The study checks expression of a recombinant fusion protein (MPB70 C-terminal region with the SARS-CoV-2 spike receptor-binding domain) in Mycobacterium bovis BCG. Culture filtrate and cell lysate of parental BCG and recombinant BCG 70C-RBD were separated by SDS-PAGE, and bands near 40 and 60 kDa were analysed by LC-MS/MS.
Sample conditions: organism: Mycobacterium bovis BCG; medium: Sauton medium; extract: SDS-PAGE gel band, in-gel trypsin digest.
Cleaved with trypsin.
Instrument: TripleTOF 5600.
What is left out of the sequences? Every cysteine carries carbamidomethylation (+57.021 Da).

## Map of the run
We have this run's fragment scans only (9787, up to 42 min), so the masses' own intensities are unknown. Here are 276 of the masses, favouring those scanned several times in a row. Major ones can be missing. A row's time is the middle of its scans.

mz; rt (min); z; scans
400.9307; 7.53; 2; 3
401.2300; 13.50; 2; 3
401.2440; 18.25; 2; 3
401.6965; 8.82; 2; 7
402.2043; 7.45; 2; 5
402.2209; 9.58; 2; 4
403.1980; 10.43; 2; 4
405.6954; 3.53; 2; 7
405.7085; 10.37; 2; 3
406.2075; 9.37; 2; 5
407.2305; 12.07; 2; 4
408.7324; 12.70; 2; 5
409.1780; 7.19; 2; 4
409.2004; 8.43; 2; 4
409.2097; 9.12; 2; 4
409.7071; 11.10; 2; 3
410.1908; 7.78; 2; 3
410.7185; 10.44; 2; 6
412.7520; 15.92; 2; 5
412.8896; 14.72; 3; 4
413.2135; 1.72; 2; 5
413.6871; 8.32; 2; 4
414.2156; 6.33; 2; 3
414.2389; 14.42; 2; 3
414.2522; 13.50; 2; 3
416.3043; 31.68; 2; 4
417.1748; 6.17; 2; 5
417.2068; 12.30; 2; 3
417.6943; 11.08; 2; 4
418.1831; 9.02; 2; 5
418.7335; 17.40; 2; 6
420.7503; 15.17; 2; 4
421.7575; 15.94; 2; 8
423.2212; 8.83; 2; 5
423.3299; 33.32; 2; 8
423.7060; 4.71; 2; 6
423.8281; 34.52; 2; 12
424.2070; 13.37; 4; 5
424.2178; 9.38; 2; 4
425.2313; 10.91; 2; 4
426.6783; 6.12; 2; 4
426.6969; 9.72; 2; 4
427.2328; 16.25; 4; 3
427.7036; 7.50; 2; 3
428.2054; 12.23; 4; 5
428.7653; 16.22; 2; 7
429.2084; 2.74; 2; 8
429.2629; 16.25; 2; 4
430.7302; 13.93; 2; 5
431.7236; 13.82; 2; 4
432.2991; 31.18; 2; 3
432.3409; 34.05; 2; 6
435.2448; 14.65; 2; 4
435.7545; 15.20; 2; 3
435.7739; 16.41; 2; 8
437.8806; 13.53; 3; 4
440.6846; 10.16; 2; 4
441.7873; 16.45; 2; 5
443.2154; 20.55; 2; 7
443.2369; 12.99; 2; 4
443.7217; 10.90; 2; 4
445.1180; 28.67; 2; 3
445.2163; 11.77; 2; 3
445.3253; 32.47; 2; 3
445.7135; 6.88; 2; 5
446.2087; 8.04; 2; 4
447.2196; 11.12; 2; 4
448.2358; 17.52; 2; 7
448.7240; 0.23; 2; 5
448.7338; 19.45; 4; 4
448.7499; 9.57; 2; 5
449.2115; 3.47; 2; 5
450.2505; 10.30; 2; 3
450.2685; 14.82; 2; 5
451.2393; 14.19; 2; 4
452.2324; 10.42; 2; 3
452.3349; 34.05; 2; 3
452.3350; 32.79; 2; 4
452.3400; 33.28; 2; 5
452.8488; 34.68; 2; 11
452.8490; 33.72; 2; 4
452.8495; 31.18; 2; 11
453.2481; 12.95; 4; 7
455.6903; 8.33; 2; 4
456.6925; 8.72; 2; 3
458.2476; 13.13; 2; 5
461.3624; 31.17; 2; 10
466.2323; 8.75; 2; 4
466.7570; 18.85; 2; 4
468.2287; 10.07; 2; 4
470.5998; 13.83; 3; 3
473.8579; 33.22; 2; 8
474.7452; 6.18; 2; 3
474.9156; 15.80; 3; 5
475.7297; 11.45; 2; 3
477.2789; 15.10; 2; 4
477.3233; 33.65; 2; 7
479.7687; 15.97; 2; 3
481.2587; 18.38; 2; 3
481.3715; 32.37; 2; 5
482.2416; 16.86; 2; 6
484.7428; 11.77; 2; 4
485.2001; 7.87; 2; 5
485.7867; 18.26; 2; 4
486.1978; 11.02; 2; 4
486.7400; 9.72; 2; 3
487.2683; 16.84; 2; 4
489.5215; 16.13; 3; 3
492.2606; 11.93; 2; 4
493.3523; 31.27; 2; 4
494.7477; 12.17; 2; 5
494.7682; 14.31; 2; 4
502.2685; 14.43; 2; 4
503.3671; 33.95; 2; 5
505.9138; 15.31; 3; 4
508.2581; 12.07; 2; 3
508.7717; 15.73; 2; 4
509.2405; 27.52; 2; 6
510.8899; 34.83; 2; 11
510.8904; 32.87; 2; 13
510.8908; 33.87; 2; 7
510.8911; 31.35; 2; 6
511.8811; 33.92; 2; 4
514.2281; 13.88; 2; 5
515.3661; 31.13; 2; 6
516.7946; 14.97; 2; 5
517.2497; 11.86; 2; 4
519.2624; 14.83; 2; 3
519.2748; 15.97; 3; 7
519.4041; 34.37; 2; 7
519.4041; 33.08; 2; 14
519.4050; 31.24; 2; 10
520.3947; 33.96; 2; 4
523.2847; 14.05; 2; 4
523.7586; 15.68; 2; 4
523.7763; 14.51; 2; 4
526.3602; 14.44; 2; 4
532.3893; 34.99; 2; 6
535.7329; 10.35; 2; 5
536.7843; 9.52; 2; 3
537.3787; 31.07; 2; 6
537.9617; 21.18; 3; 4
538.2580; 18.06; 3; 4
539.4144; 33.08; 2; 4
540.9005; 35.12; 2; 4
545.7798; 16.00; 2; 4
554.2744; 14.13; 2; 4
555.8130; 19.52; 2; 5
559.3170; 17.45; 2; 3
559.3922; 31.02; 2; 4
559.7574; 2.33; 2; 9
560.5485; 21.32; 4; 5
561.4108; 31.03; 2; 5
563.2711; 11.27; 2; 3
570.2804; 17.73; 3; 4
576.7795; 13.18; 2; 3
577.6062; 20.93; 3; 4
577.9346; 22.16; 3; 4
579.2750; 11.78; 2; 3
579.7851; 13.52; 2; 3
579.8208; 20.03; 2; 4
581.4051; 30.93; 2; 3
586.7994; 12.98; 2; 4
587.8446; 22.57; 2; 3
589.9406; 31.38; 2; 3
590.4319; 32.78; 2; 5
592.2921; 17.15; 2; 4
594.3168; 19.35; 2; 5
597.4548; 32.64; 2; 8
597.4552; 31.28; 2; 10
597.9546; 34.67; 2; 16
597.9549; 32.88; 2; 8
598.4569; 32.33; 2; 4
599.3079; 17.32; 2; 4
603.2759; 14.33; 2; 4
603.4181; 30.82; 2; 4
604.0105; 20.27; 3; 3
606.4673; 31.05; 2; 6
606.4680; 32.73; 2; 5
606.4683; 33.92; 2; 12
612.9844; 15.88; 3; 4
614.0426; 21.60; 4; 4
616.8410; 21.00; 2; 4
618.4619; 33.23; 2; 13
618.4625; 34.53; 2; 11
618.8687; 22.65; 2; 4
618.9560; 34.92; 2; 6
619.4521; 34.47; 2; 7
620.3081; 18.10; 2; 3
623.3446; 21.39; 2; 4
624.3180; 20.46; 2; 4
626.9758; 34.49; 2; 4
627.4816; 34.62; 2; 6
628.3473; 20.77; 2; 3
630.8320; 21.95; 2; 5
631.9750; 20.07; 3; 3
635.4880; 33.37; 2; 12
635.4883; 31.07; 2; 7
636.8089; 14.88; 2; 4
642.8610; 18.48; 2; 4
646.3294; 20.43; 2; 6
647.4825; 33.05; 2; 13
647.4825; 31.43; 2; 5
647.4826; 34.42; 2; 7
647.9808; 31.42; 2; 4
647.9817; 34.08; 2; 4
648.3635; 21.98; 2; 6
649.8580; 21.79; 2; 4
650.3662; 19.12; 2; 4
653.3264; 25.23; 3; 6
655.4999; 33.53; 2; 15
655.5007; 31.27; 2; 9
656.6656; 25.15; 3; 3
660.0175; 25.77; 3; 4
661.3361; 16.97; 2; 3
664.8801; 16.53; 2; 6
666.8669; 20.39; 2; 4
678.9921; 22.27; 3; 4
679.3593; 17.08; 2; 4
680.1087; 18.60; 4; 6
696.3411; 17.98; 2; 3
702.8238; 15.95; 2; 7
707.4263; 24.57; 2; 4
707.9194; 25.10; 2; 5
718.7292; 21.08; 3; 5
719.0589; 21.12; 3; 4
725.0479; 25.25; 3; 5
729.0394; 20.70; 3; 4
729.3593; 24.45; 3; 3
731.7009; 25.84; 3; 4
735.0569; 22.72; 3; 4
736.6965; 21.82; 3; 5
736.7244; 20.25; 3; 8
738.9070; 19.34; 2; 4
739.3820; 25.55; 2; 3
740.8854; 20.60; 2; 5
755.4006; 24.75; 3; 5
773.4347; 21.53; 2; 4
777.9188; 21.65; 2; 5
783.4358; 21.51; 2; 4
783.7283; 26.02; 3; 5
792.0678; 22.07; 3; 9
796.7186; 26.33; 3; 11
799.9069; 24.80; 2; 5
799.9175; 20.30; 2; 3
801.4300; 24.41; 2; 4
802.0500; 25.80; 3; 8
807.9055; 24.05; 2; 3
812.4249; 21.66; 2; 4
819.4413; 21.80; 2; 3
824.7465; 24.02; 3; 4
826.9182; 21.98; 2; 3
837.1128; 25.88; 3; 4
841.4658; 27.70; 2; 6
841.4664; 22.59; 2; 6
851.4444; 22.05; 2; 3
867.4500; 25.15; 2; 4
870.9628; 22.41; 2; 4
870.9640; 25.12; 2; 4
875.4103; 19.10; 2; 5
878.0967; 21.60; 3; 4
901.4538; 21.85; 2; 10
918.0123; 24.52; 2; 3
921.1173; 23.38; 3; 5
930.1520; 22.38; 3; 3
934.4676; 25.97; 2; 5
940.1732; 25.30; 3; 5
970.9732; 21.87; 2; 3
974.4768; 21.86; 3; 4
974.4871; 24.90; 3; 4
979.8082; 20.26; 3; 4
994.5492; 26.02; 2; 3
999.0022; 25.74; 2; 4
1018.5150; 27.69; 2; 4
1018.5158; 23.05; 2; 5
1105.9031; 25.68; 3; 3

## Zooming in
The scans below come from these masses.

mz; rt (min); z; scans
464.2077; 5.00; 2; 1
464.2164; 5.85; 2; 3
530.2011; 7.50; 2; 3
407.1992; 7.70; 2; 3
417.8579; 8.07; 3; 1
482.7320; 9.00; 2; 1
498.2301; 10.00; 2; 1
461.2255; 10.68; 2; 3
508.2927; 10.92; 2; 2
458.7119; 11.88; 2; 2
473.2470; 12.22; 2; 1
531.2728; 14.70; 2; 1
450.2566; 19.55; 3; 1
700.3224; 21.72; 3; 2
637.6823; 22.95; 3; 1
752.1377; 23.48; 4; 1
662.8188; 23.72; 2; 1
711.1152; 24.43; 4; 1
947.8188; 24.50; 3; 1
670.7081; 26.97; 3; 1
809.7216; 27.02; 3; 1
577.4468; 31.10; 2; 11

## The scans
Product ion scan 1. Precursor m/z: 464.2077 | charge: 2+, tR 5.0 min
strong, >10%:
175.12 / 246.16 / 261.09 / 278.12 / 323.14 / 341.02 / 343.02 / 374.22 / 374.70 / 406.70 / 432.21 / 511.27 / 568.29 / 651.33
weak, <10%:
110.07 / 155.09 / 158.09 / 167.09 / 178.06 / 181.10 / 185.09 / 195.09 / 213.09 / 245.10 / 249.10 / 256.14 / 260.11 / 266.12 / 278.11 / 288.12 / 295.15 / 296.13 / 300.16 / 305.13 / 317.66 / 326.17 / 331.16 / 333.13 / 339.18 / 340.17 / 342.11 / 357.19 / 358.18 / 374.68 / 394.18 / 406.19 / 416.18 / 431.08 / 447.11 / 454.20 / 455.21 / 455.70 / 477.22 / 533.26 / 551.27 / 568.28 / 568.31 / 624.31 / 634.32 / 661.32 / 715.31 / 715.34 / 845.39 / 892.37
Peak annotations: y(1) +R (175.12); y(2) +A (246.16); y(3) +Q (374.22); y(4) +H (511.27); y(4)++ (256.14); y(5) +G (568.29); y(6) +M(+15.99) (715.34); y(6)++ (358.18); y(7)++ +P (406.70); b(2) +DP (213.09); y(1)-NH3 (158.09); y(3)-NH3 (357.19); y(5)-NH3 (551.27); y(6)-CH4SO (651.33); y(6)-CH4SO++ (326.17); y(7)-CH4SO++ (374.70); b(3)-CH4SO (296.13); b(3)-H2O (342.11); b(6)-NH3++ (333.13); a(2) (185.09); precursor-CH4SO++ (432.21); precursor-H2O++ (455.21); precursor-NH3++ (455.70); int. GH-CO (167.09); int. GH (195.09); int. PM(+15.99) (245.10); int. HQ (266.12); int. GHQ (323.14); int. GHQA (394.18); H immonium (110.07)
ID: DPM(+15.99)GHQAR
Posterior probability: 0.99

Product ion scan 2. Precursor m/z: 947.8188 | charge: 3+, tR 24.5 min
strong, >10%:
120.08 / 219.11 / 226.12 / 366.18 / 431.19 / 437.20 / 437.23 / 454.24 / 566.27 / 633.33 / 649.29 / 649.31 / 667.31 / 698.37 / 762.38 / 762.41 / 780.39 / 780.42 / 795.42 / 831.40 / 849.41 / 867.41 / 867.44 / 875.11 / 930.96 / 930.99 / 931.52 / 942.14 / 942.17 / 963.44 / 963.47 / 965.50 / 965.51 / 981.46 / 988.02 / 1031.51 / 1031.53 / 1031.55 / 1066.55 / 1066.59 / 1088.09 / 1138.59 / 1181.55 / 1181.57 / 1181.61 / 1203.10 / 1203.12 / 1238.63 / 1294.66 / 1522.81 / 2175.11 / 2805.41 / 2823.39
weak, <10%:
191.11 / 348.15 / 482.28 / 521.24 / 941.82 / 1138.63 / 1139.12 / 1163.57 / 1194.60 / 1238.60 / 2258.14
Peak annotations: y(4) (482.28); y(6) +SE (698.37); y(9) +PAV (965.51); y(10) +T (1066.55); y(11) +D (1181.61); y(12) +L (1294.66); y(14) +DL (1522.81); y(17)++ +PQI (930.99); y(18)++ +N (988.02); y(19)++ +S (1031.53); y(20) +I (2175.11); y(20)++ (1088.09); y(21)++ +T (1138.59); y(22)++ +E (1203.12); y(23)++ +A (1238.63); y(24)+++ +F (875.11); b(2) +AF (219.11); b(3) +F (366.18); b(4) +A (437.23); b(5) +E (566.27); b(6) +T (667.31); b(7) +I (780.39); b(8) +S (867.44); b(9) +N (981.46); y(11)-H2O (1163.57); y(21)-H2O (2258.14); y(22)-NH3++ (1194.60); b(6)-H2O (649.29); b(7)-H2O (762.38); b(8)-H2O (849.41); b(9)-H2O (963.47); a(2) (191.11); precursor-H2O+++ (941.82); precursor-NH3+++ (942.14); int. PQ (226.12); int. FAE (348.15); F immonium (120.08); precursor-H2O+++ isotope (942.17)
ID: AFFAETISNPQIDLLDTPAVSEVAHR
Posterior probability: 0.99

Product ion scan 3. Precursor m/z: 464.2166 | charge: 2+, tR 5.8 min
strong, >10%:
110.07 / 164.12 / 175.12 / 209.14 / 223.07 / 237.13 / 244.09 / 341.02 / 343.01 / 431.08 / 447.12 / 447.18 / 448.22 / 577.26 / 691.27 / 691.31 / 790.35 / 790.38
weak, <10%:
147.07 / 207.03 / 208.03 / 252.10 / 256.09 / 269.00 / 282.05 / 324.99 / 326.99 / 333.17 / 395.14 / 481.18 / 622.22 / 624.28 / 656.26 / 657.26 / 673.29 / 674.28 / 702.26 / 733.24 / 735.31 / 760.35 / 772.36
Peak annotations: y(1) +R (175.12); y(4) +GSE (448.22); y(5) +E (577.26); y(6) +N (691.31); y(7) +V (790.38); b(2) +HV (237.13); b(6) (624.28); y(6)-H2O (673.29); y(6)-NH3 (674.28); y(7)-H2O (772.36); b(3)-H2O (333.17); b(7)-H2O (735.31); a(2) (209.14); int. NE (244.09); H immonium (110.07)
ID: HVNEGSER
Posterior probability: 0.99

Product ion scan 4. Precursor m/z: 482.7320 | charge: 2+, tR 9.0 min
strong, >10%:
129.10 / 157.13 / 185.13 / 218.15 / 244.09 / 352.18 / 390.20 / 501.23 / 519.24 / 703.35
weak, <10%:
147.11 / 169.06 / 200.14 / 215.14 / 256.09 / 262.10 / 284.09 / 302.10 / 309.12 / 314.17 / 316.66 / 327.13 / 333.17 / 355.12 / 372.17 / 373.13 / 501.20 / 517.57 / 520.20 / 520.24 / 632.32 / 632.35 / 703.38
Peak annotations: y(1) +K (147.11); y(4) +AWD (519.24); y(1)-H2O (129.10); y(4)-H2O (501.23); y(4) isotope (520.24)
ID: GAM(+15.99)VAAWDK
Posterior probability: 0.30

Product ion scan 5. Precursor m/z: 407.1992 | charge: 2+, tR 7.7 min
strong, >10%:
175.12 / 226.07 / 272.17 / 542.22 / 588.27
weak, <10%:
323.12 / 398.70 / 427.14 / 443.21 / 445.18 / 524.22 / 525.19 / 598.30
Peak annotations: y(1) +R (175.12); y(2) +P (272.17); y(6) (588.27); b(6) (542.22); b(4)-NH3 (323.12); b(6)-H2O (524.22); b(6)-NH3 (525.19)
ID: PQGGSDPR
Posterior probability: 0.55

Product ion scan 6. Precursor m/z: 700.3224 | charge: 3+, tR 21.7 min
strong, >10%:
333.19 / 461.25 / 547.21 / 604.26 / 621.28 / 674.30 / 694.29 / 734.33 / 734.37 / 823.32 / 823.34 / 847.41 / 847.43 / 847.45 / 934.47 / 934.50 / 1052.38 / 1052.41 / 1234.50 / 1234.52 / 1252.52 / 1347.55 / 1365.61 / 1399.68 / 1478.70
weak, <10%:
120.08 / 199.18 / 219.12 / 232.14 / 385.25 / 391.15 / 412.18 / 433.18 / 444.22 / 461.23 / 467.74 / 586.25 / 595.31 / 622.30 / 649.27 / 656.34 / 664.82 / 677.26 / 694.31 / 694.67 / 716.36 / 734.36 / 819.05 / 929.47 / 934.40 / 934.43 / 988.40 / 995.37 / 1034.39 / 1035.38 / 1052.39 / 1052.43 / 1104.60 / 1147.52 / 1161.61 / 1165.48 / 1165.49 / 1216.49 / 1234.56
Peak annotations: y(2) +GR (232.14); y(3) +T (333.19); y(4) +Q (461.25); y(5) +C (621.28); y(6) +I (734.36); y(7) +L (847.45); y(8) +S (934.47); y(8)++ (467.74); y(10) +GL (1104.60); y(11) +G (1161.61); b(4) (433.18); b(5) +N (547.21); b(6) +F (694.29); b(7) +E (823.34); b(9) +N(+0.98)G (995.37); b(10) +G (1052.41); b(11) +L (1165.49); b(12) +S (1252.52); b(13) +L (1365.61); b(14) +I (1478.70); y(4)-NH3 (444.22); y(5)-NH3 (604.26); y(6)-H2O (716.36); b(6)-NH3 (677.26); b(10)-CH4SO (988.40); b(10)-H2O (1034.39); b(10)-NH3 (1035.38); b(12)-H2O (1234.50); a(2) (219.12); precursor-H2O+++ (694.31); precursor-NH3+++ (694.67); F immonium (120.08)
ID: M(+15.99)VGENFEN(+0.98)GGLSLICQTGR
Posterior probability: 0.98

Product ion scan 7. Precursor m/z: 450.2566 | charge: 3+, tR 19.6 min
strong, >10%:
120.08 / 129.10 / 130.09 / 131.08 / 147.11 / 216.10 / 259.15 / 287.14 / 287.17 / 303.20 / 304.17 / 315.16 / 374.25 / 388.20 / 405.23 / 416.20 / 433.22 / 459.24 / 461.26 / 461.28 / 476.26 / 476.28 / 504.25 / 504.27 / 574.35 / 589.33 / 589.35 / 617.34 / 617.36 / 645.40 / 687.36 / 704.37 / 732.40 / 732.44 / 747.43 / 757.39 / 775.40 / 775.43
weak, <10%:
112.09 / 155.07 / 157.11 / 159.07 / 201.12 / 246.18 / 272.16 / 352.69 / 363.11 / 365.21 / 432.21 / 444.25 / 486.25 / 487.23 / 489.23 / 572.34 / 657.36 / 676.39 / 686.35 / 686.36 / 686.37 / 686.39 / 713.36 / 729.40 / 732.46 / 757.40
Peak annotations: y(1) +K (147.11); y(2) +V (246.18); y(3) +G (303.20); y(4) +A (374.25); y(5) +S (461.28); y(6) +L (574.35); y(7) +A (645.40); y(8) +S (732.44); b(2) +RF (304.17); b(3) +E (433.22); b(4) +A (504.25); b(5) +L (617.34); b(6) +S (704.37); b(6)++ (352.69); b(7) +A (775.40); b(7)++ (388.20); y(1)-H2O (129.10); y(1)-NH3 (130.09); b(2)-NH3 (287.14); b(3)-NH3 (416.20); b(4)-H2O (486.25); b(4)-NH3 (487.23); b(6)-H2O (686.36); b(6)-NH3 (687.36); b(7)-H2O (757.40); a(3) (405.23); a(4) (476.26); a(5) (589.35); a(7) (747.43); precursor-H2O+++ (444.25); int. LS (201.12); int. SAG (216.10); int. ALS (272.16); int. SAGV (315.16); R-NH3 immonium (112.09); F immonium (120.08)
ID: RFEALSALSAGVK
Posterior probability: 0.99

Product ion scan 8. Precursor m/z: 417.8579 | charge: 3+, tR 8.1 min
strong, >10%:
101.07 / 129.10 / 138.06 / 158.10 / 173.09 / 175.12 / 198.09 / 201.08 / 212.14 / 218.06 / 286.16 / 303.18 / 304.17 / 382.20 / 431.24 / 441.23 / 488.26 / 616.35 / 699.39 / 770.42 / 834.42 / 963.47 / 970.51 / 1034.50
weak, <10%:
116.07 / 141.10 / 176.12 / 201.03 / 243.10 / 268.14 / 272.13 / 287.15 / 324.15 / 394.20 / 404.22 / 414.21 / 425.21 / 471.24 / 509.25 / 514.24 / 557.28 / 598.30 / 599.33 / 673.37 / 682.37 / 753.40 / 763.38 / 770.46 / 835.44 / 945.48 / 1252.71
Peak annotations: y(1) +R (175.12); y(3) +GA (303.18); y(4) +Q (431.24); y(5) +G (488.26); y(6) +K (616.35); y(7) +M(+15.99) (763.38); y(7)++ (382.20); y(8) +A (834.42); y(9) +E (963.47); y(10) +A (1034.50); b(2) +GC (218.06); y(1)-NH3 (158.10); y(3)-NH3 (286.16); y(4)-NH3 (414.21); y(5)-NH3 (471.24); y(6)-NH3 (599.33); y(7)-CH4SO (699.39); y(8)-CH4SO (770.42); y(10)-CH4SO (970.51); y(10)-NH3++ (509.25); int. AEA (272.13); Q immonium (101.07)
ID: GCAEAM(+15.99)KGQGAR
Posterior probability: 0.99

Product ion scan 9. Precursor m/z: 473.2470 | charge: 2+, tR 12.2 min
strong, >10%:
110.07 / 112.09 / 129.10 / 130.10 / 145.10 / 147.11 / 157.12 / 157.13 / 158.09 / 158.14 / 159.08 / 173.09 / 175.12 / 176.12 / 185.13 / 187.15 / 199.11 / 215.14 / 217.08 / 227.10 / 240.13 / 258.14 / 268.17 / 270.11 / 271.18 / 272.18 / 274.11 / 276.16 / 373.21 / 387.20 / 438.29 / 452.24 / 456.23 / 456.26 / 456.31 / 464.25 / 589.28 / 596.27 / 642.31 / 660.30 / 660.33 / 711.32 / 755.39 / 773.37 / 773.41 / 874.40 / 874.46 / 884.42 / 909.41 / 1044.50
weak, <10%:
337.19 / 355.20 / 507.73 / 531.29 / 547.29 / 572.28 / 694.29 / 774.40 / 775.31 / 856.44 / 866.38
Peak annotations: y(1) +K (147.11); y(2) +E (276.16); y(3) +P (373.21); y(5) +DT (589.28); y(6) +A (660.33); y(7) +L (773.41); y(7)++ (387.20); y(8) +T (874.46); b(2) +AT (173.09); y(1)-H2O (129.10); y(2)-H2O (258.14); y(3)-H2O (355.20); y(4)-H2O (456.26); y(6)-H2O (642.31); y(7)-H2O (755.39); y(8)-H2O (856.44); b(3)-H2O (268.17); a(2) (145.10); precursor-H2O++ (464.25); int. LA-CO (157.13); int. LA (185.13); int. TP (199.11); int. TL (215.14); int. DT (217.08); int. PE (227.10); y(7) isotope (774.40)
ID: ATLADTPEK
Posterior probability: 0.99
Probable second peptide in the scan: TGDVAVVDGSGM(+15.99)HR, 3+, precursor 472.89. Ions: b(2) (159.08); y(1) (175.12); b(3) (274.11); y(6) (660.30); y(7) (775.31); y(8) (874.40); y(10) (1044.50)

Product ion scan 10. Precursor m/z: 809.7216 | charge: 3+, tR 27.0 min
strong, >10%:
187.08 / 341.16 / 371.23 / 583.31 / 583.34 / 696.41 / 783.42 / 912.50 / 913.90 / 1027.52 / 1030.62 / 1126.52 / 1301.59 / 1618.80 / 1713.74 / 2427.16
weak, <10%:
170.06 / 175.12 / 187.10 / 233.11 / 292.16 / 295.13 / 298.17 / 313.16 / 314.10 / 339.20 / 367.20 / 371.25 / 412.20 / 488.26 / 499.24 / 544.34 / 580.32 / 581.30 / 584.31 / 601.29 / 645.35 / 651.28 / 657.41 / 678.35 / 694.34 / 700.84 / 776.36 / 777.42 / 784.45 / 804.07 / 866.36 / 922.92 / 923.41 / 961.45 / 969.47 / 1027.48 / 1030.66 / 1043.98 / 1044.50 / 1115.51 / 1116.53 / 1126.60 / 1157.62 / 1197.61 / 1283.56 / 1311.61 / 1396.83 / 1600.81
Peak annotations: nothing assigned
ID: unidentified

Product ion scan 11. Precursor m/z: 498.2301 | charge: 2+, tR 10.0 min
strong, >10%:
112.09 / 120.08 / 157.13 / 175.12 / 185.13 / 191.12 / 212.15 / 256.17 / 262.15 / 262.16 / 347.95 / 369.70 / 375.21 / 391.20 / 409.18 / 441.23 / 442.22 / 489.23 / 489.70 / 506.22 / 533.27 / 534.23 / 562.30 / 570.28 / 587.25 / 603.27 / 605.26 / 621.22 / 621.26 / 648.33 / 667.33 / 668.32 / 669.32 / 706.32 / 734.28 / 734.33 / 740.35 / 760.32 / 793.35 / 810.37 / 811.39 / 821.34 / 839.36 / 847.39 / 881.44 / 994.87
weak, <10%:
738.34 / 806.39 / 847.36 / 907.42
Peak annotations: y(1) +R (175.12); y(2) +S (262.15); y(3) +E (391.20); y(4) +D (506.22); y(5) +D (621.26); b(3) +AFR (375.21); b(5) +DD (605.26); b(6) +E (734.33); b(7) +S (821.34); y(6)-NH3 (760.32); y(7)-NH3 (907.42); b(5)-H2O (587.25); a(2) (191.12); a(6) (706.32); a(7) (793.35); precursor-H2O++ (489.23); precursor-NH3++ (489.70); int. FRDD (534.23); R-NH3 immonium (112.09); F immonium (120.08)
ID: AFRDDESR
Posterior probability: 0.99

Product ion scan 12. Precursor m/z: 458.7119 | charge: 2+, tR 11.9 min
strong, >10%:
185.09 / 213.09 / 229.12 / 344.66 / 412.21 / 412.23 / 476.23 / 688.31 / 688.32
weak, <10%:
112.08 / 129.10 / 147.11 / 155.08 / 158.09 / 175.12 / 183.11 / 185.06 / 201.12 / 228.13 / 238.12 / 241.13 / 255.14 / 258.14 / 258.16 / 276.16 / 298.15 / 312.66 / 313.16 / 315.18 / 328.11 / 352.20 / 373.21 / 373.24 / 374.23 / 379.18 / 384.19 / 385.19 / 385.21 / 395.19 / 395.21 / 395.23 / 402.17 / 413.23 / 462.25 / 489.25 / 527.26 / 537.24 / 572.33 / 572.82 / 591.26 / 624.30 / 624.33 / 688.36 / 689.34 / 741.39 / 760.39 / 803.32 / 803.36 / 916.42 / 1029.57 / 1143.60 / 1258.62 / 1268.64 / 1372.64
Peak annotations: y(1) +R (175.12); y(3) +GM(+15.99) (379.18); y(4) +P (476.23); y(5) +D (591.26); y(6) +P (688.31); y(6)++ (344.66); y(7) +D (803.32); y(7)++ (402.17); b(2) +ID (229.12); y(1)-NH3 (158.09); y(2)-CH4SO (258.16); y(3)-CH4SO (315.18); y(4)-CH4SO (412.23); y(5)-CH4SO (527.26); y(6)-CH4SO++ (312.66); a(2) (201.12); precursor (916.42); int. DPD (328.11); R-NH3 immonium (112.08); y(4)-CH4SO isotope (413.23)
ID: IDPDPGM(+15.99)R
Posterior probability: 0.99
Probable second peptide in the scan: DDNLRPNSSVEK, 3+, precursor 458.56. Ions: y(1) (147.11); y(2) (276.16); y(4) (462.25); y(7) (760.39); y(9) (1029.57); y(10) (1143.60)

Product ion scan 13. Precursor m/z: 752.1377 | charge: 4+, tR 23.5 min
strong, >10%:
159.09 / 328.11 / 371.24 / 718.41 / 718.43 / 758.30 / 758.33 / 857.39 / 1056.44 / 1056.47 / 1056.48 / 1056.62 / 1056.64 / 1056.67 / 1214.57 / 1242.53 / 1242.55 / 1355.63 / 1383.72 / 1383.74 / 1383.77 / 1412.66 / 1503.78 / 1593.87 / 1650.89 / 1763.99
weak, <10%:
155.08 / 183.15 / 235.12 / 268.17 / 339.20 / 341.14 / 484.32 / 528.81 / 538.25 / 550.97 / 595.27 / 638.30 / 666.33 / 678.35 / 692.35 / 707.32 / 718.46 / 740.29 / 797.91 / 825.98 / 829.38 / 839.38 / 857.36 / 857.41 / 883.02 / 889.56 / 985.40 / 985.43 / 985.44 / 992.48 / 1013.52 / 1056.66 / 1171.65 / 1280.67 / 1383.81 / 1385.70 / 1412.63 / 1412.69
Peak annotations: y(3) +PVR (371.24); y(4) +I (484.32); y(6) +PH (718.43); y(10) (1056.62); y(10)++ (528.81); y(11) +D (1171.65); y(13) +PD (1383.74); y(15) +PL (1593.87); y(16) +G (1650.89); y(16)+++ (550.97); y(17) +L (1763.99); b(7) (758.30); b(8) +V (857.39); b(9) +Q (985.44); b(10) +A (1056.48); b(11) +W (1242.55); b(12) +L (1355.63); b(13) +G (1412.66); b(7)-H2O (740.29); b(8)-H2O (839.38); b(10)-CH4SO (992.48); a(8) (829.38); a(11) (1214.57); int. GP (155.08); int. PH (235.12); int. LGP (268.17); int. PDD (328.11); int. PAGL (339.20); int. DPAG (341.14); int. PLPDD (538.25); W immonium (159.09)
ID: HM(+15.99)LTDSGVQAWLGPLPDDPAGLPHIPVR
Posterior probability: 0.90

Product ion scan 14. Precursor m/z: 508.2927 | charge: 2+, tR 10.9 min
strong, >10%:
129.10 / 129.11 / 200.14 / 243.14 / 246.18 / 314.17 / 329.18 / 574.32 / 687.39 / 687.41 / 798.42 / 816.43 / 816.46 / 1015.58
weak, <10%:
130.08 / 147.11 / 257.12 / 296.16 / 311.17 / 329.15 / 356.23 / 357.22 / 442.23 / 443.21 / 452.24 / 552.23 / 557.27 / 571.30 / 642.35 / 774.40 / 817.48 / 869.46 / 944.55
Peak annotations: y(1) +K (147.11); y(2) +V (246.18); y(5) +AEQ (574.32); y(6) +L (687.41); y(7) +E (816.46); y(8) +K (944.55); b(2) +AK (200.14); b(3) +E (329.18); b(6) +LAE (642.35); b(8) +QV (869.46); y(1)-H2O (129.10); y(1)-NH3 (130.08); y(3)-H2O (356.23); y(3)-NH3 (357.22); y(4)-H2O++ (243.14); y(7)-H2O (798.42); b(3)-H2O (311.17); precursor (1015.58); int. ELA-H2O (296.16); int. ELA (314.17); int. AEQ (329.15); int. LAEQ (442.23)
ID: AKELAEQVK
Posterior probability: 0.99

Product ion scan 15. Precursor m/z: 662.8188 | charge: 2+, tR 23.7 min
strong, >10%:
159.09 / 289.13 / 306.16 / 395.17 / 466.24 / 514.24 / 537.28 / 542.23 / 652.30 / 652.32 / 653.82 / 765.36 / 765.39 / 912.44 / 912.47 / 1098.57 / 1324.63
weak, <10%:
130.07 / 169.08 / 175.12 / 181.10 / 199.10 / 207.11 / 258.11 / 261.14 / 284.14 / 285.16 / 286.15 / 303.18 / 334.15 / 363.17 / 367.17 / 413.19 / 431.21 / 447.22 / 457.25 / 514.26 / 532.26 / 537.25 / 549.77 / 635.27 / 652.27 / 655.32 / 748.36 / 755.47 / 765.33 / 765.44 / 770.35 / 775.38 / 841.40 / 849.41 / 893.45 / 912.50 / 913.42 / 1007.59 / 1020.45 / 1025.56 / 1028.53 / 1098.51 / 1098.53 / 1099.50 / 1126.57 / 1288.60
Peak annotations: y(1) +R (175.12); y(2) +Q (303.18); y(3) +Y (466.24); y(4) +A (537.28); y(5) +D (652.30); y(6) +L (765.39); y(7) +F (912.47); y(8) +W (1098.53); y(8)++ (549.77); b(3) +EPW (413.19); y(2)-NH3 (286.15); y(5)-NH3 (635.27); y(6)-NH3 (748.36); b(3)-H2O (395.17); b(4)-H2O (542.23); b(5)-H2O (655.32); b(6)-H2O (770.35); b(7)-H2O (841.40); precursor-H2O++ (653.82); precursor (1324.63); int. PW (284.14); int. WF-CO (306.16); int. WF (334.15); int. AYQ (363.17); int. PWF (431.21); int. FLDA (447.22); W immonium (159.09)
ID: EPWFLDAYQR
Posterior probability: 0.99

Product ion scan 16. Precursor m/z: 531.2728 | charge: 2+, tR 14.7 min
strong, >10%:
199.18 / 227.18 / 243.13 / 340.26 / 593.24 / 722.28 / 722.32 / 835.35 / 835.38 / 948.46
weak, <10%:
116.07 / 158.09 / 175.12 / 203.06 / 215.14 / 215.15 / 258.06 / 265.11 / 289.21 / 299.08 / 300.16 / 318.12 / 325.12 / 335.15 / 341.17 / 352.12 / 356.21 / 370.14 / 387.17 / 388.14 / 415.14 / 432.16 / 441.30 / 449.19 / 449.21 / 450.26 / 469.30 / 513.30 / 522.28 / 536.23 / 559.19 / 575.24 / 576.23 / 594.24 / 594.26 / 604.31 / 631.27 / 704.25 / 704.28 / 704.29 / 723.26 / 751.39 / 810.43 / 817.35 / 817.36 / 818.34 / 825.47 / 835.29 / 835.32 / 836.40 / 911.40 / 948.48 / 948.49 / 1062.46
Peak annotations: y(1) +R (175.12); y(2) +C (335.15); y(3) +N (449.19); y(4) +S (536.23); y(5) +G (593.24); y(6) +E (722.28); y(7) +I (835.38); y(8) +L (948.46); b(2) +IL (227.18); b(3) +I (340.26); b(4) +E (469.30); y(1)-NH3 (158.09); y(2)-NH3 (318.12); y(3)-NH3 (432.16); y(5)-H2O (575.24); y(5)-NH3 (576.23); y(6)-H2O (704.28); y(7)-H2O (817.36); y(7)-NH3 (818.34); a(2) (199.18); a(4) (441.30); precursor-H2O++ (522.28); int. IE-CO (215.14); int. IE (243.13); int. IEG (300.16); int. LIE (356.21); int. EGSN (388.14)
ID: ILIEGSNCR
Posterior probability: 0.99

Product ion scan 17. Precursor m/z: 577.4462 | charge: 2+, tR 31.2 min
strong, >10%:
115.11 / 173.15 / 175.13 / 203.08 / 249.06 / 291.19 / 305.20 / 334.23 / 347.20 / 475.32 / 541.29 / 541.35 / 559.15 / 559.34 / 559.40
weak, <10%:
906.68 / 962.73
Peak annotations: nothing assigned
ID: no peptide assigned

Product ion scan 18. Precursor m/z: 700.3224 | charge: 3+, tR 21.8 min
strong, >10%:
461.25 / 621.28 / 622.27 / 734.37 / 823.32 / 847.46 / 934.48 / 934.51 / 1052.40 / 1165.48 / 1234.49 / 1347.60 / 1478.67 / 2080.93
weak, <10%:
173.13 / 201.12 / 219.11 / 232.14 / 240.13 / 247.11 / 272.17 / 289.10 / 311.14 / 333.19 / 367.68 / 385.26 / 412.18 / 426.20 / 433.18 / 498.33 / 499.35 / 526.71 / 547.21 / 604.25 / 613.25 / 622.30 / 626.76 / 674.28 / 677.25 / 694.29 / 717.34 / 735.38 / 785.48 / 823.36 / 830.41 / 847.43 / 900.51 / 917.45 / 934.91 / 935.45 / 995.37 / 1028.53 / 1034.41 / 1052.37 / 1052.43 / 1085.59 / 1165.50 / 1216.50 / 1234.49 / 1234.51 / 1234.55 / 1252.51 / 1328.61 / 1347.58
Same precursor as scan 6 and at about the same time. The peaks in common include scan 6's b(14), y(2), y(3), y(4), y(5), y(6), y(7) and y(8).
Peak annotations: y(2) +GR (232.14); y(3) +T (333.19); y(4) +Q (461.25); y(5) +C (621.28); y(5)++ (311.14); y(6) +I (734.37); y(6)++ (367.68); y(7) +L (847.46); y(8) +S (934.48); b(2) +M(+15.99)V (247.11); b(4) +GE (433.18); b(5) +N (547.21); b(6) +F (694.29); b(7) +E (823.32); b(9) +N(+0.98)G (995.37); b(10) +G (1052.40); b(11) +L (1165.48); b(12) +S (1252.51); b(14) +LI (1478.67); y(5)-NH3 (604.25); y(6)-NH3 (717.34); y(7)-NH3 (830.41); y(8)-NH3 (917.45); b(3)-CH4SO (240.13); b(6)-NH3 (677.25); b(12)-H2O (1234.51); b(13)-H2O (1347.58); a(2) (219.11); int. CQ (289.10); y(5) isotope (622.27)
ID: M(+15.99)VGENFEN(+0.98)GGLSLICQTGR
Posterior probability: 0.95

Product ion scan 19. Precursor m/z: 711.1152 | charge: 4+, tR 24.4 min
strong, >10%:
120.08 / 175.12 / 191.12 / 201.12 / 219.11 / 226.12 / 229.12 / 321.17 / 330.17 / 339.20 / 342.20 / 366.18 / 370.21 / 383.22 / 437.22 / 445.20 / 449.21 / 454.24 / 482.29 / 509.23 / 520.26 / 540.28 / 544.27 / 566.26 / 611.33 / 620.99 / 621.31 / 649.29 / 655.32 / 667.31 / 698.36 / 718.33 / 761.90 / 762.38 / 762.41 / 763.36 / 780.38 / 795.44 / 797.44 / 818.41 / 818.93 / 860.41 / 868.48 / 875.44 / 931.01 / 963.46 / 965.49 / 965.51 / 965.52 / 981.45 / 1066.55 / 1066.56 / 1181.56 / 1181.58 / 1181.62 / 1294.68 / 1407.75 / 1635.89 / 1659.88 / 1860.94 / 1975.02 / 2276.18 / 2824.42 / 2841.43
The same neutral mass as scan 2, in a different charge state and at about the same time. Recurring here: scan 2's b(7), b(9), y(4), y(6), y(9), y(10), y(12) and y(17)++.
Peak annotations: y(1) +R (175.12); y(3) +AH (383.22); y(4) +V (482.29); y(5) +E (611.33); y(6) +S (698.36); y(7) +V (797.44); y(8) +A (868.48); y(9) +P (965.51); y(10) +T (1066.56); y(11) +D (1181.58); y(12) +L (1294.68); y(13) +L (1407.75); y(14)++ +D (761.90); y(15) +I (1635.89); y(15)++ (818.41); y(17) +PQ (1860.94); y(17)++ (931.01); y(17)+++ (620.99); y(18) +N (1975.02); y(21) +TIS (2276.18); b(2) +AF (219.11); b(3) +F (366.18); b(4) +A (437.22); b(5) +E (566.26); b(6) +T (667.31); b(7) +I (780.38); b(9) +SN (981.45); b(6)-H2O (649.29); b(7)-H2O (762.38); b(9)-H2O (963.46); a(2) (191.12); precursor (2841.43); int. IS (201.12); int. PQ (226.12); int. ID (229.12); int. LDT (330.17); int. PQI (339.20); int. IDL (342.20); F immonium (120.08); y(14)++ isotope (762.41)
ID: AFFAETISNPQIDLLDTPAVSEVAHR
Posterior probability: 0.99

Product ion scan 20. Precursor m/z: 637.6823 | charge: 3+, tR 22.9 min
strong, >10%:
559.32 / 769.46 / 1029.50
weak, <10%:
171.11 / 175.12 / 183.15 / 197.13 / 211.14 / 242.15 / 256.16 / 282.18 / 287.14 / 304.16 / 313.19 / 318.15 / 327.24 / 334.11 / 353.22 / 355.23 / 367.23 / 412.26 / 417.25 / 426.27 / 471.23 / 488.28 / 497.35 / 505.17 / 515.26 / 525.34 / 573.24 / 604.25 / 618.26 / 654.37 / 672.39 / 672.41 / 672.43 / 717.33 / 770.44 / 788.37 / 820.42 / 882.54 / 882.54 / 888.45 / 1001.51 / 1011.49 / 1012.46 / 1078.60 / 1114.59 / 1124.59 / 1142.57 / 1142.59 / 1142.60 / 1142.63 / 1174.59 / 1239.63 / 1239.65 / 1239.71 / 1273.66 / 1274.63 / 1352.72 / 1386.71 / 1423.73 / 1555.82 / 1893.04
Peak annotations: y(1) +R (175.12); y(2) +E (304.16); y(3) +I (417.25); y(4) +A (488.28); y(5) +A (559.32); y(6) +I (672.41); y(7) +P (769.46); y(8) +L (882.54); y(13) (1386.71); b(2) +LG (171.11); b(3) +A (242.15); b(4) +I (355.23); b(5) +A (426.27); b(6) +V (525.34); b(7) +M(+15.99) (672.39); b(11) (1029.50); b(12) +L (1142.59); b(13) +P (1239.65); b(14) +I (1352.72); y(2)-NH3 (287.14); b(7)-H2O (654.37); b(11)-H2O (1011.49); b(11)-NH3 (1012.46); b(12)-CH4SO (1078.60); b(12)-H2O (1124.59); a(4) (327.24); a(6) (497.35); a(11) (1001.51); a(12) (1114.59); int. LP-CO (183.15); int. LP (211.14); int. AIA (256.16); int. PIA (282.18); int. GAIA (313.19); int. AVM(+15.99) (318.15); int. M(+15.99)AD (334.11); int. PIAA (353.22)
ID: LGAIAVM(+15.99)ADGNLPIAAIER
Posterior probability: 0.99

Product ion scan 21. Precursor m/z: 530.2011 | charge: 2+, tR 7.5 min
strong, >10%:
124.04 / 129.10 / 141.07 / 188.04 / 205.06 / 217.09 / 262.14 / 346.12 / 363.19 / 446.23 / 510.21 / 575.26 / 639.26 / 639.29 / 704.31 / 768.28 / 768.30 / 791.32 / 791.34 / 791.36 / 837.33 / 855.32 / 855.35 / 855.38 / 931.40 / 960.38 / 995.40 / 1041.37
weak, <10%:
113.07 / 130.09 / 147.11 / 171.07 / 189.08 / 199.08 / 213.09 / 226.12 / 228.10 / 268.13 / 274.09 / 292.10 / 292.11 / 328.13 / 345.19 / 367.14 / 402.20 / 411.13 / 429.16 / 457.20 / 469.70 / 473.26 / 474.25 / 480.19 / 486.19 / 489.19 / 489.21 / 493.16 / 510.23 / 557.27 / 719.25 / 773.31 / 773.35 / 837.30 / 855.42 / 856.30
Peak annotations: y(1) +K (147.11); y(2) +D (262.14); y(3) +T (363.19); y(4) +M(+15.99) (510.21); y(5) +E (639.26); y(6) +E (768.30); y(7) +S (855.35); b(2) +GM(+15.99) (205.06); b(3) +S (292.10); y(1)-H2O (129.10); y(1)-NH3 (130.09); y(3)-H2O (345.19); y(4)-CH4SO (446.23); y(5)-CH4SO (575.26); y(6)-CH4SO (704.31); y(7)-CH4SO (791.34); y(7)-H2O (837.33); b(2)-CH4SO (141.07); b(3)-CH4SO (228.10); b(3)-H2O (274.09); int. SEE (346.12); int. M(+15.99)SEE (493.16)
ID: GM(+15.99)SEEM(+15.99)TDK
Posterior probability: 0.99

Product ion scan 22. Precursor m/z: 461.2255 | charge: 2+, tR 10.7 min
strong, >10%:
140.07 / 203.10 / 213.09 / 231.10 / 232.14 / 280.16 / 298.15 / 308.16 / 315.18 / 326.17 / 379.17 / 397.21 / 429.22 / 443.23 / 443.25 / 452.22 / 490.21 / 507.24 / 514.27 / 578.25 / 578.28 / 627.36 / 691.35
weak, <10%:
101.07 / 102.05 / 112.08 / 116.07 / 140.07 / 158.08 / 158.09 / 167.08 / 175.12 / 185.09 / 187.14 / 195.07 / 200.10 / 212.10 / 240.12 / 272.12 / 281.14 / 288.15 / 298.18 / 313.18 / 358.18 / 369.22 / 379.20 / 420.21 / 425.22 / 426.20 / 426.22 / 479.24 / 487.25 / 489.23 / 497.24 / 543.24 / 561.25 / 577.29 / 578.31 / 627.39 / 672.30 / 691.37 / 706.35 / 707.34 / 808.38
Peak annotations: y(1) +R (175.12); y(2) +G (232.14); y(3) +M(+15.99) (379.17); y(4) +Q (507.24); y(5) +A (578.28); y(6) +I (691.35); b(2) +ET (231.10); y(1)-NH3 (158.09); y(3)-CH4SO (315.18); y(4)-CH4SO (443.23); y(4)-NH3 (490.21); y(5)-CH4SO (514.27); y(5)-NH3 (561.25); y(5)-NH3++ (281.14); y(6)-CH4SO (627.36); b(2)-H2O (213.09); b(3)-H2O (326.17); b(4)-H2O (397.21); b(6)-H2O (672.30); a(1) (102.05); a(2) (203.10); precursor-CH4SO++ (429.22); precursor-H2O++ (452.22); int. AQ (200.10); int. IAQ (313.18); Q immonium (101.07)
ID: ETIAQM(+15.99)GR
Posterior probability: 0.99

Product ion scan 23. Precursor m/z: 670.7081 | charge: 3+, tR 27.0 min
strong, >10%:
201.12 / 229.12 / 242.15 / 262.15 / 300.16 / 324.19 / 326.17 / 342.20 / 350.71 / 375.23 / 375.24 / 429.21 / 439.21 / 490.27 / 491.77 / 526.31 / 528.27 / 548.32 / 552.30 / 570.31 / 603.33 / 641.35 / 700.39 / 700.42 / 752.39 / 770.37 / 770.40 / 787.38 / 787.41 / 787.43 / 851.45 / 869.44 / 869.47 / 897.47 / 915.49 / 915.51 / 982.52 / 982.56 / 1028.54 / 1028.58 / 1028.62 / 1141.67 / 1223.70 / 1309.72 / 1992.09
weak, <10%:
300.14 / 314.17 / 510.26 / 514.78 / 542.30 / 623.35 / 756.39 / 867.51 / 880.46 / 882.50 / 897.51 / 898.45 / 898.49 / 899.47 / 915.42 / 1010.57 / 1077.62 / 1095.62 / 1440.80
Peak annotations: y(2) +SR (262.15); y(3) +I (375.23); y(4) +D (490.27); y(5) +L (603.33); y(6) +P (700.39); y(6)++ (350.71); y(7) +S (787.43); y(8) +Q (915.49); y(9) +L (1028.58); y(9)++ (514.78); y(10) +I (1141.67); y(13) +AEV (1440.80); b(2) +EV (229.12); b(3) +L (342.20); b(5) +DL (570.31); b(6) +A (641.35); b(7) +E (770.40); b(8) +V (869.47); b(9) +I (982.56); b(10) +L (1095.62); b(11) +Q (1223.70); y(8)-H2O (897.47); y(8)-NH3 (898.45); y(9)-H2O (1010.57); y(16)-H2O++ (882.50); b(3)-H2O (324.19); b(4)-H2O (439.21); b(5)-H2O (552.30); b(6)-H2O (623.35); b(7)-H2O (752.39); b(8)-H2O (851.45); b(10)-H2O (1077.62); a(2) (201.12); int. LQ (242.15); int. DLA (300.16); int. LAE (314.17); int. PLD (326.17); int. DLAE (429.21)
ID: EVLDLAEVILQSPLDISR
Posterior probability: 0.99

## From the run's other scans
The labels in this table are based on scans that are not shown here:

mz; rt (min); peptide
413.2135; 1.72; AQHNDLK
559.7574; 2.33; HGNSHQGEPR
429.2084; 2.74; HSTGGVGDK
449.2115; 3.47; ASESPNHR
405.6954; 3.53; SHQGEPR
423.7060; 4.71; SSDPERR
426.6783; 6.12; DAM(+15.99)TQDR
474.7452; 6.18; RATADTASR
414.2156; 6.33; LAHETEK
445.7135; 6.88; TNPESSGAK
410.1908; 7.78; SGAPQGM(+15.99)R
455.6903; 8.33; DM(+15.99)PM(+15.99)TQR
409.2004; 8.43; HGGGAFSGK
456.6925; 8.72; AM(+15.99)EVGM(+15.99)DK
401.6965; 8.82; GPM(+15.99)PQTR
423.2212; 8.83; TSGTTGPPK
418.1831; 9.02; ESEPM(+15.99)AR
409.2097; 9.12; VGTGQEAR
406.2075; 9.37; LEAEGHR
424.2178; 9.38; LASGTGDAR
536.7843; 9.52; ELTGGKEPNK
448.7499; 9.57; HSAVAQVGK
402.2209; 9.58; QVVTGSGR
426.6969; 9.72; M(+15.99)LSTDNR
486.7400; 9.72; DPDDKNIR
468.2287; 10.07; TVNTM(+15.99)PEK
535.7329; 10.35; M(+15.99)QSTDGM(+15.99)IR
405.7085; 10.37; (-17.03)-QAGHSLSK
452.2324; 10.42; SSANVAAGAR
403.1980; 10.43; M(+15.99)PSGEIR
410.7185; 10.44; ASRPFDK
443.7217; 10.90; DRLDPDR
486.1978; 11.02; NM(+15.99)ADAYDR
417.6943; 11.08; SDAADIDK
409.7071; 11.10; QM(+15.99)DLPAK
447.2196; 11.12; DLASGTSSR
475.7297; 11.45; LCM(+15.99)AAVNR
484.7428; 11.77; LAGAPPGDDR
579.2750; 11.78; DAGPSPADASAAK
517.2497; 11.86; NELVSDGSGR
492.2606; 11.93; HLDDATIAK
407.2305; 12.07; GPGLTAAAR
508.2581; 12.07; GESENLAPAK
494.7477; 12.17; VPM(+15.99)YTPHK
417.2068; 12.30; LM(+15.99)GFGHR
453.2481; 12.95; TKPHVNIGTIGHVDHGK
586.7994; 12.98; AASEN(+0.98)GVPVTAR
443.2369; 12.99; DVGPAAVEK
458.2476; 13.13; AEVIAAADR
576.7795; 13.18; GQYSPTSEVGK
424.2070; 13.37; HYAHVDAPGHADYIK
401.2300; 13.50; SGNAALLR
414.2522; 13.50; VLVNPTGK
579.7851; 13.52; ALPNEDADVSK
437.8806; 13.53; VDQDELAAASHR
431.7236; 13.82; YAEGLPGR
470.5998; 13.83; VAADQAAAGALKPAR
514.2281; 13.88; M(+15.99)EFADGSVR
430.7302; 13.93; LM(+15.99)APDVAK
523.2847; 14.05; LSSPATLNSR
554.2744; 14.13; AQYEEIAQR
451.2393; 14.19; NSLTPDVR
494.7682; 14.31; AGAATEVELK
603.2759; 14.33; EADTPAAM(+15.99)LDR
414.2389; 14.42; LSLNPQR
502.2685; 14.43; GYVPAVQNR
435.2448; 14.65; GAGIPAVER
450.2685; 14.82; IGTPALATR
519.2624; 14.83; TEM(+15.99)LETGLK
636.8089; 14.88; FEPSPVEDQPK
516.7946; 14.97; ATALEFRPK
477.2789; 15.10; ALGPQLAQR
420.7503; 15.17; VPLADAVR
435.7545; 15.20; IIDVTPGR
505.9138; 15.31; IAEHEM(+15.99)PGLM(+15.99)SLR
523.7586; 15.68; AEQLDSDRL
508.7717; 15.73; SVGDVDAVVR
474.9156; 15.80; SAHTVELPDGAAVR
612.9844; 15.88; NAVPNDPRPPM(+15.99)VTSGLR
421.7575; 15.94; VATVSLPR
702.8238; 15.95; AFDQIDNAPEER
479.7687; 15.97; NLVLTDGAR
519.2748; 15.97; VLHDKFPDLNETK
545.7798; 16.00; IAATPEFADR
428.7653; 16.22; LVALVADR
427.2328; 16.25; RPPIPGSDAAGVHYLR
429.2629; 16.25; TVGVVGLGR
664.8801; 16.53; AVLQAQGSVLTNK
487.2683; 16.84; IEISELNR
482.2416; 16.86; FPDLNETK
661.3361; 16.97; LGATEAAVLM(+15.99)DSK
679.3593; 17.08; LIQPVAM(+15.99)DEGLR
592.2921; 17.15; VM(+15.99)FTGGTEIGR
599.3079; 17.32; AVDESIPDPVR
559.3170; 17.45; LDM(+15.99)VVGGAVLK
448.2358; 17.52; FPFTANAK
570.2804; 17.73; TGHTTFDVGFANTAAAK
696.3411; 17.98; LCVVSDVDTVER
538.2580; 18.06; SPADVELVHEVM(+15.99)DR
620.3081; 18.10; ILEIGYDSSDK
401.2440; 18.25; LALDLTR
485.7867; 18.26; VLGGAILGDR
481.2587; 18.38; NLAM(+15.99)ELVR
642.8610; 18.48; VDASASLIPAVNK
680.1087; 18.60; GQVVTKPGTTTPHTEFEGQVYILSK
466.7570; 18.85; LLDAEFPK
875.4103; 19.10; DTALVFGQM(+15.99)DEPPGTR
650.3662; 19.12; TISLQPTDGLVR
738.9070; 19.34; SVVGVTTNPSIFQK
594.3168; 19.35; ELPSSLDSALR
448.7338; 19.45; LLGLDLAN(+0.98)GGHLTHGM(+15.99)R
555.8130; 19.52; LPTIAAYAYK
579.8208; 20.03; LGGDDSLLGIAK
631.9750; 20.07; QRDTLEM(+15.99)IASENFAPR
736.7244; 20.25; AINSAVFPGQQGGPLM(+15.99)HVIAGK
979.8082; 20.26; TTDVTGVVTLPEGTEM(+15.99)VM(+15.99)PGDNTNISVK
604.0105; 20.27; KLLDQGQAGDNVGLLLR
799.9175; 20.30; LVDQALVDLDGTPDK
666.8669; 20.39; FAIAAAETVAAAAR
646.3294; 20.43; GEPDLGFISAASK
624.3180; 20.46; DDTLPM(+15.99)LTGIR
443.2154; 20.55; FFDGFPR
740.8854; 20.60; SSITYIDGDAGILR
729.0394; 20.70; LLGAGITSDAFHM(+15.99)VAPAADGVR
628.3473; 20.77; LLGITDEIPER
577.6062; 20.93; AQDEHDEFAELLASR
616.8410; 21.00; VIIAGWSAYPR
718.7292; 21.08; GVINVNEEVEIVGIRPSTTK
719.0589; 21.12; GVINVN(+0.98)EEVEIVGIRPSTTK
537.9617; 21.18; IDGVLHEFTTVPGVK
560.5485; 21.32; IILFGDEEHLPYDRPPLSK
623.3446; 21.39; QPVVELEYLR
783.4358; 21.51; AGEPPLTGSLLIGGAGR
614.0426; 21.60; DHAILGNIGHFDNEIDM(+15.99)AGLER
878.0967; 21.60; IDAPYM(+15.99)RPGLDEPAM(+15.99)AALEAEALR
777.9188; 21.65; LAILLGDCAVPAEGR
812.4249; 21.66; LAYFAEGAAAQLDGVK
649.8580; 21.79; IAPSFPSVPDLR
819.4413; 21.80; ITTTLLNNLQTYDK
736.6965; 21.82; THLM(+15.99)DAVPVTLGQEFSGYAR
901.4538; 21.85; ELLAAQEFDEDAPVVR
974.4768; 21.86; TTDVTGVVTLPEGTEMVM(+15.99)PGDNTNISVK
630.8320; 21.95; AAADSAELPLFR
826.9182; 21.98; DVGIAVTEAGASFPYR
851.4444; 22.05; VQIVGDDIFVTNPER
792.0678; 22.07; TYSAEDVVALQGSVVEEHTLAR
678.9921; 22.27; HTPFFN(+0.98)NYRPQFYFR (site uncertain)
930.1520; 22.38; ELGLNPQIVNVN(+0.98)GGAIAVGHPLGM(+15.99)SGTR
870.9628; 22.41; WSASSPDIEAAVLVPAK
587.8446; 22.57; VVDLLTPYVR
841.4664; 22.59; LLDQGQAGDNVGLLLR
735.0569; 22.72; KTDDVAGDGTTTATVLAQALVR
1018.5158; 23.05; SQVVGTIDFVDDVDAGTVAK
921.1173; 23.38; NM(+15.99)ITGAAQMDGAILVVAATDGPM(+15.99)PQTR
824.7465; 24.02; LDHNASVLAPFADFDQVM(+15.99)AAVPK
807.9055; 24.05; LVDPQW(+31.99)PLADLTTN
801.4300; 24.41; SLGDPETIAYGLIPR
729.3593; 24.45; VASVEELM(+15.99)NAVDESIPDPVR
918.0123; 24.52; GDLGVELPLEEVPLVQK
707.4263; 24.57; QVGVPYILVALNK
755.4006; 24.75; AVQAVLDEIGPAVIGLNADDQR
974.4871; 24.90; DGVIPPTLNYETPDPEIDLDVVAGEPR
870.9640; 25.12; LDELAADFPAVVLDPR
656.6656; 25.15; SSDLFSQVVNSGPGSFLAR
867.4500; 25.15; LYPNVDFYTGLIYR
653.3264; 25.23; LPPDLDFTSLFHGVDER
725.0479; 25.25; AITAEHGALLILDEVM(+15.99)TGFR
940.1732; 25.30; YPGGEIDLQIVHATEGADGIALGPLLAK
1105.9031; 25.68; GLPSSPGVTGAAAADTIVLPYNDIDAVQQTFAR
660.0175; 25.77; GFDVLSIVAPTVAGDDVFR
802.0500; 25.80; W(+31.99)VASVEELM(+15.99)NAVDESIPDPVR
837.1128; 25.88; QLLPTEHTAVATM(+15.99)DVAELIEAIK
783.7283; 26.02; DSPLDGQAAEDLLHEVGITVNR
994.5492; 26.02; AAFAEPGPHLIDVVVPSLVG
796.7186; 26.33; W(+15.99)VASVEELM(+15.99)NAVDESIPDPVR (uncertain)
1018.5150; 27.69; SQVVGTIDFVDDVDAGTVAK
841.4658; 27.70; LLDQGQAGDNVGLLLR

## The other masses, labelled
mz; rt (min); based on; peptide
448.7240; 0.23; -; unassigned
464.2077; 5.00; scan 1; DPM(+15.99)GHQAR
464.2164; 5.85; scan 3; HVNEGSER
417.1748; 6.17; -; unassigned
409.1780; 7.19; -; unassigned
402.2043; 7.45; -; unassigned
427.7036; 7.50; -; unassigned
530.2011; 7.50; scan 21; GM(+15.99)SEEM(+15.99)TDK
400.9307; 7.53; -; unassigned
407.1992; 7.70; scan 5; PQGGSDPR (uncertain)
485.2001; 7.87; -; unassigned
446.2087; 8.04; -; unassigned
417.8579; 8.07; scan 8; GCAEAM(+15.99)KGQGAR
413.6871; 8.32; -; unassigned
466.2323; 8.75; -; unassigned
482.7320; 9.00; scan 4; GAM(+15.99)VAAWDK (only a guess)
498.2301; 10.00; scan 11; AFRDDESR
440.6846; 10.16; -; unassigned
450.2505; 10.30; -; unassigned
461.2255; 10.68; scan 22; ETIAQM(+15.99)GR
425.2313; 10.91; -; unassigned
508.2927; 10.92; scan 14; AKELAEQVK
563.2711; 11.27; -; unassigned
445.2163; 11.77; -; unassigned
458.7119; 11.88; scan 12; IDPDPGM(+15.99)R
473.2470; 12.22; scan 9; ATLADTPEK
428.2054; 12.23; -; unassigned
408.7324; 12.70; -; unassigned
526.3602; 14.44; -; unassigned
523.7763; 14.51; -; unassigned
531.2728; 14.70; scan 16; ILIEGSNCR
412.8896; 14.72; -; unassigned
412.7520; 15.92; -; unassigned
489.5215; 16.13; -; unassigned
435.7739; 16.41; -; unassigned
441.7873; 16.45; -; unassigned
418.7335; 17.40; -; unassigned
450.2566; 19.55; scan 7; RFEALSALSAGVK
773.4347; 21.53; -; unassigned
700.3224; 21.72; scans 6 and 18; M(+15.99)VGENFEN(+0.98)GGLSLICQTGR
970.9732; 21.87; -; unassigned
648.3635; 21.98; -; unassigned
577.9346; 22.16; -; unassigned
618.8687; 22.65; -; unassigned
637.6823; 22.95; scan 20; LGAIAVM(+15.99)ADGNLPIAAIER
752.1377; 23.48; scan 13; HM(+15.99)LTDSGVQAWLGPLPDDPAGLPHIPVR
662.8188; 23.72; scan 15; EPWFLDAYQR
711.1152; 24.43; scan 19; AFFAETISNPQIDLLDTPAVSEVAHR
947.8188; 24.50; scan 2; AFFAETISNPQIDLLDTPAVSEVAHR
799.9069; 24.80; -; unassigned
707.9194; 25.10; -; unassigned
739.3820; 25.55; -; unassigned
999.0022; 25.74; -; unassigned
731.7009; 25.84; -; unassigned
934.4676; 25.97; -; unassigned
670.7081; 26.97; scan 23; EVLDLAEVILQSPLDISR
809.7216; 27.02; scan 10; unassigned
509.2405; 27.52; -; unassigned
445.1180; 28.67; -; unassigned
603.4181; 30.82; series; probably a PEG-type polymer or detergent, in a series with steps of C2H4O
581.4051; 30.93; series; probably a PEG-type polymer or detergent, in a series with steps of C2H4O
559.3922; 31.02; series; probably a PEG-type polymer or detergent, in a series with steps of C2H4O
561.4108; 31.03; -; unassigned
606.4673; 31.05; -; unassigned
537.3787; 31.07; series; probably a PEG-type polymer or detergent, in a series with steps of C2H4O
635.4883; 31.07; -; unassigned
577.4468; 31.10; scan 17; unassigned
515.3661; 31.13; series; probably a PEG-type polymer or detergent, in a series with steps of C2H4O
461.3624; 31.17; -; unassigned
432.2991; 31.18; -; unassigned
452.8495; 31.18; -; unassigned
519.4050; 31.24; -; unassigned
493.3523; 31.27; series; probably a PEG-type polymer or detergent, in a series with steps of C2H4O
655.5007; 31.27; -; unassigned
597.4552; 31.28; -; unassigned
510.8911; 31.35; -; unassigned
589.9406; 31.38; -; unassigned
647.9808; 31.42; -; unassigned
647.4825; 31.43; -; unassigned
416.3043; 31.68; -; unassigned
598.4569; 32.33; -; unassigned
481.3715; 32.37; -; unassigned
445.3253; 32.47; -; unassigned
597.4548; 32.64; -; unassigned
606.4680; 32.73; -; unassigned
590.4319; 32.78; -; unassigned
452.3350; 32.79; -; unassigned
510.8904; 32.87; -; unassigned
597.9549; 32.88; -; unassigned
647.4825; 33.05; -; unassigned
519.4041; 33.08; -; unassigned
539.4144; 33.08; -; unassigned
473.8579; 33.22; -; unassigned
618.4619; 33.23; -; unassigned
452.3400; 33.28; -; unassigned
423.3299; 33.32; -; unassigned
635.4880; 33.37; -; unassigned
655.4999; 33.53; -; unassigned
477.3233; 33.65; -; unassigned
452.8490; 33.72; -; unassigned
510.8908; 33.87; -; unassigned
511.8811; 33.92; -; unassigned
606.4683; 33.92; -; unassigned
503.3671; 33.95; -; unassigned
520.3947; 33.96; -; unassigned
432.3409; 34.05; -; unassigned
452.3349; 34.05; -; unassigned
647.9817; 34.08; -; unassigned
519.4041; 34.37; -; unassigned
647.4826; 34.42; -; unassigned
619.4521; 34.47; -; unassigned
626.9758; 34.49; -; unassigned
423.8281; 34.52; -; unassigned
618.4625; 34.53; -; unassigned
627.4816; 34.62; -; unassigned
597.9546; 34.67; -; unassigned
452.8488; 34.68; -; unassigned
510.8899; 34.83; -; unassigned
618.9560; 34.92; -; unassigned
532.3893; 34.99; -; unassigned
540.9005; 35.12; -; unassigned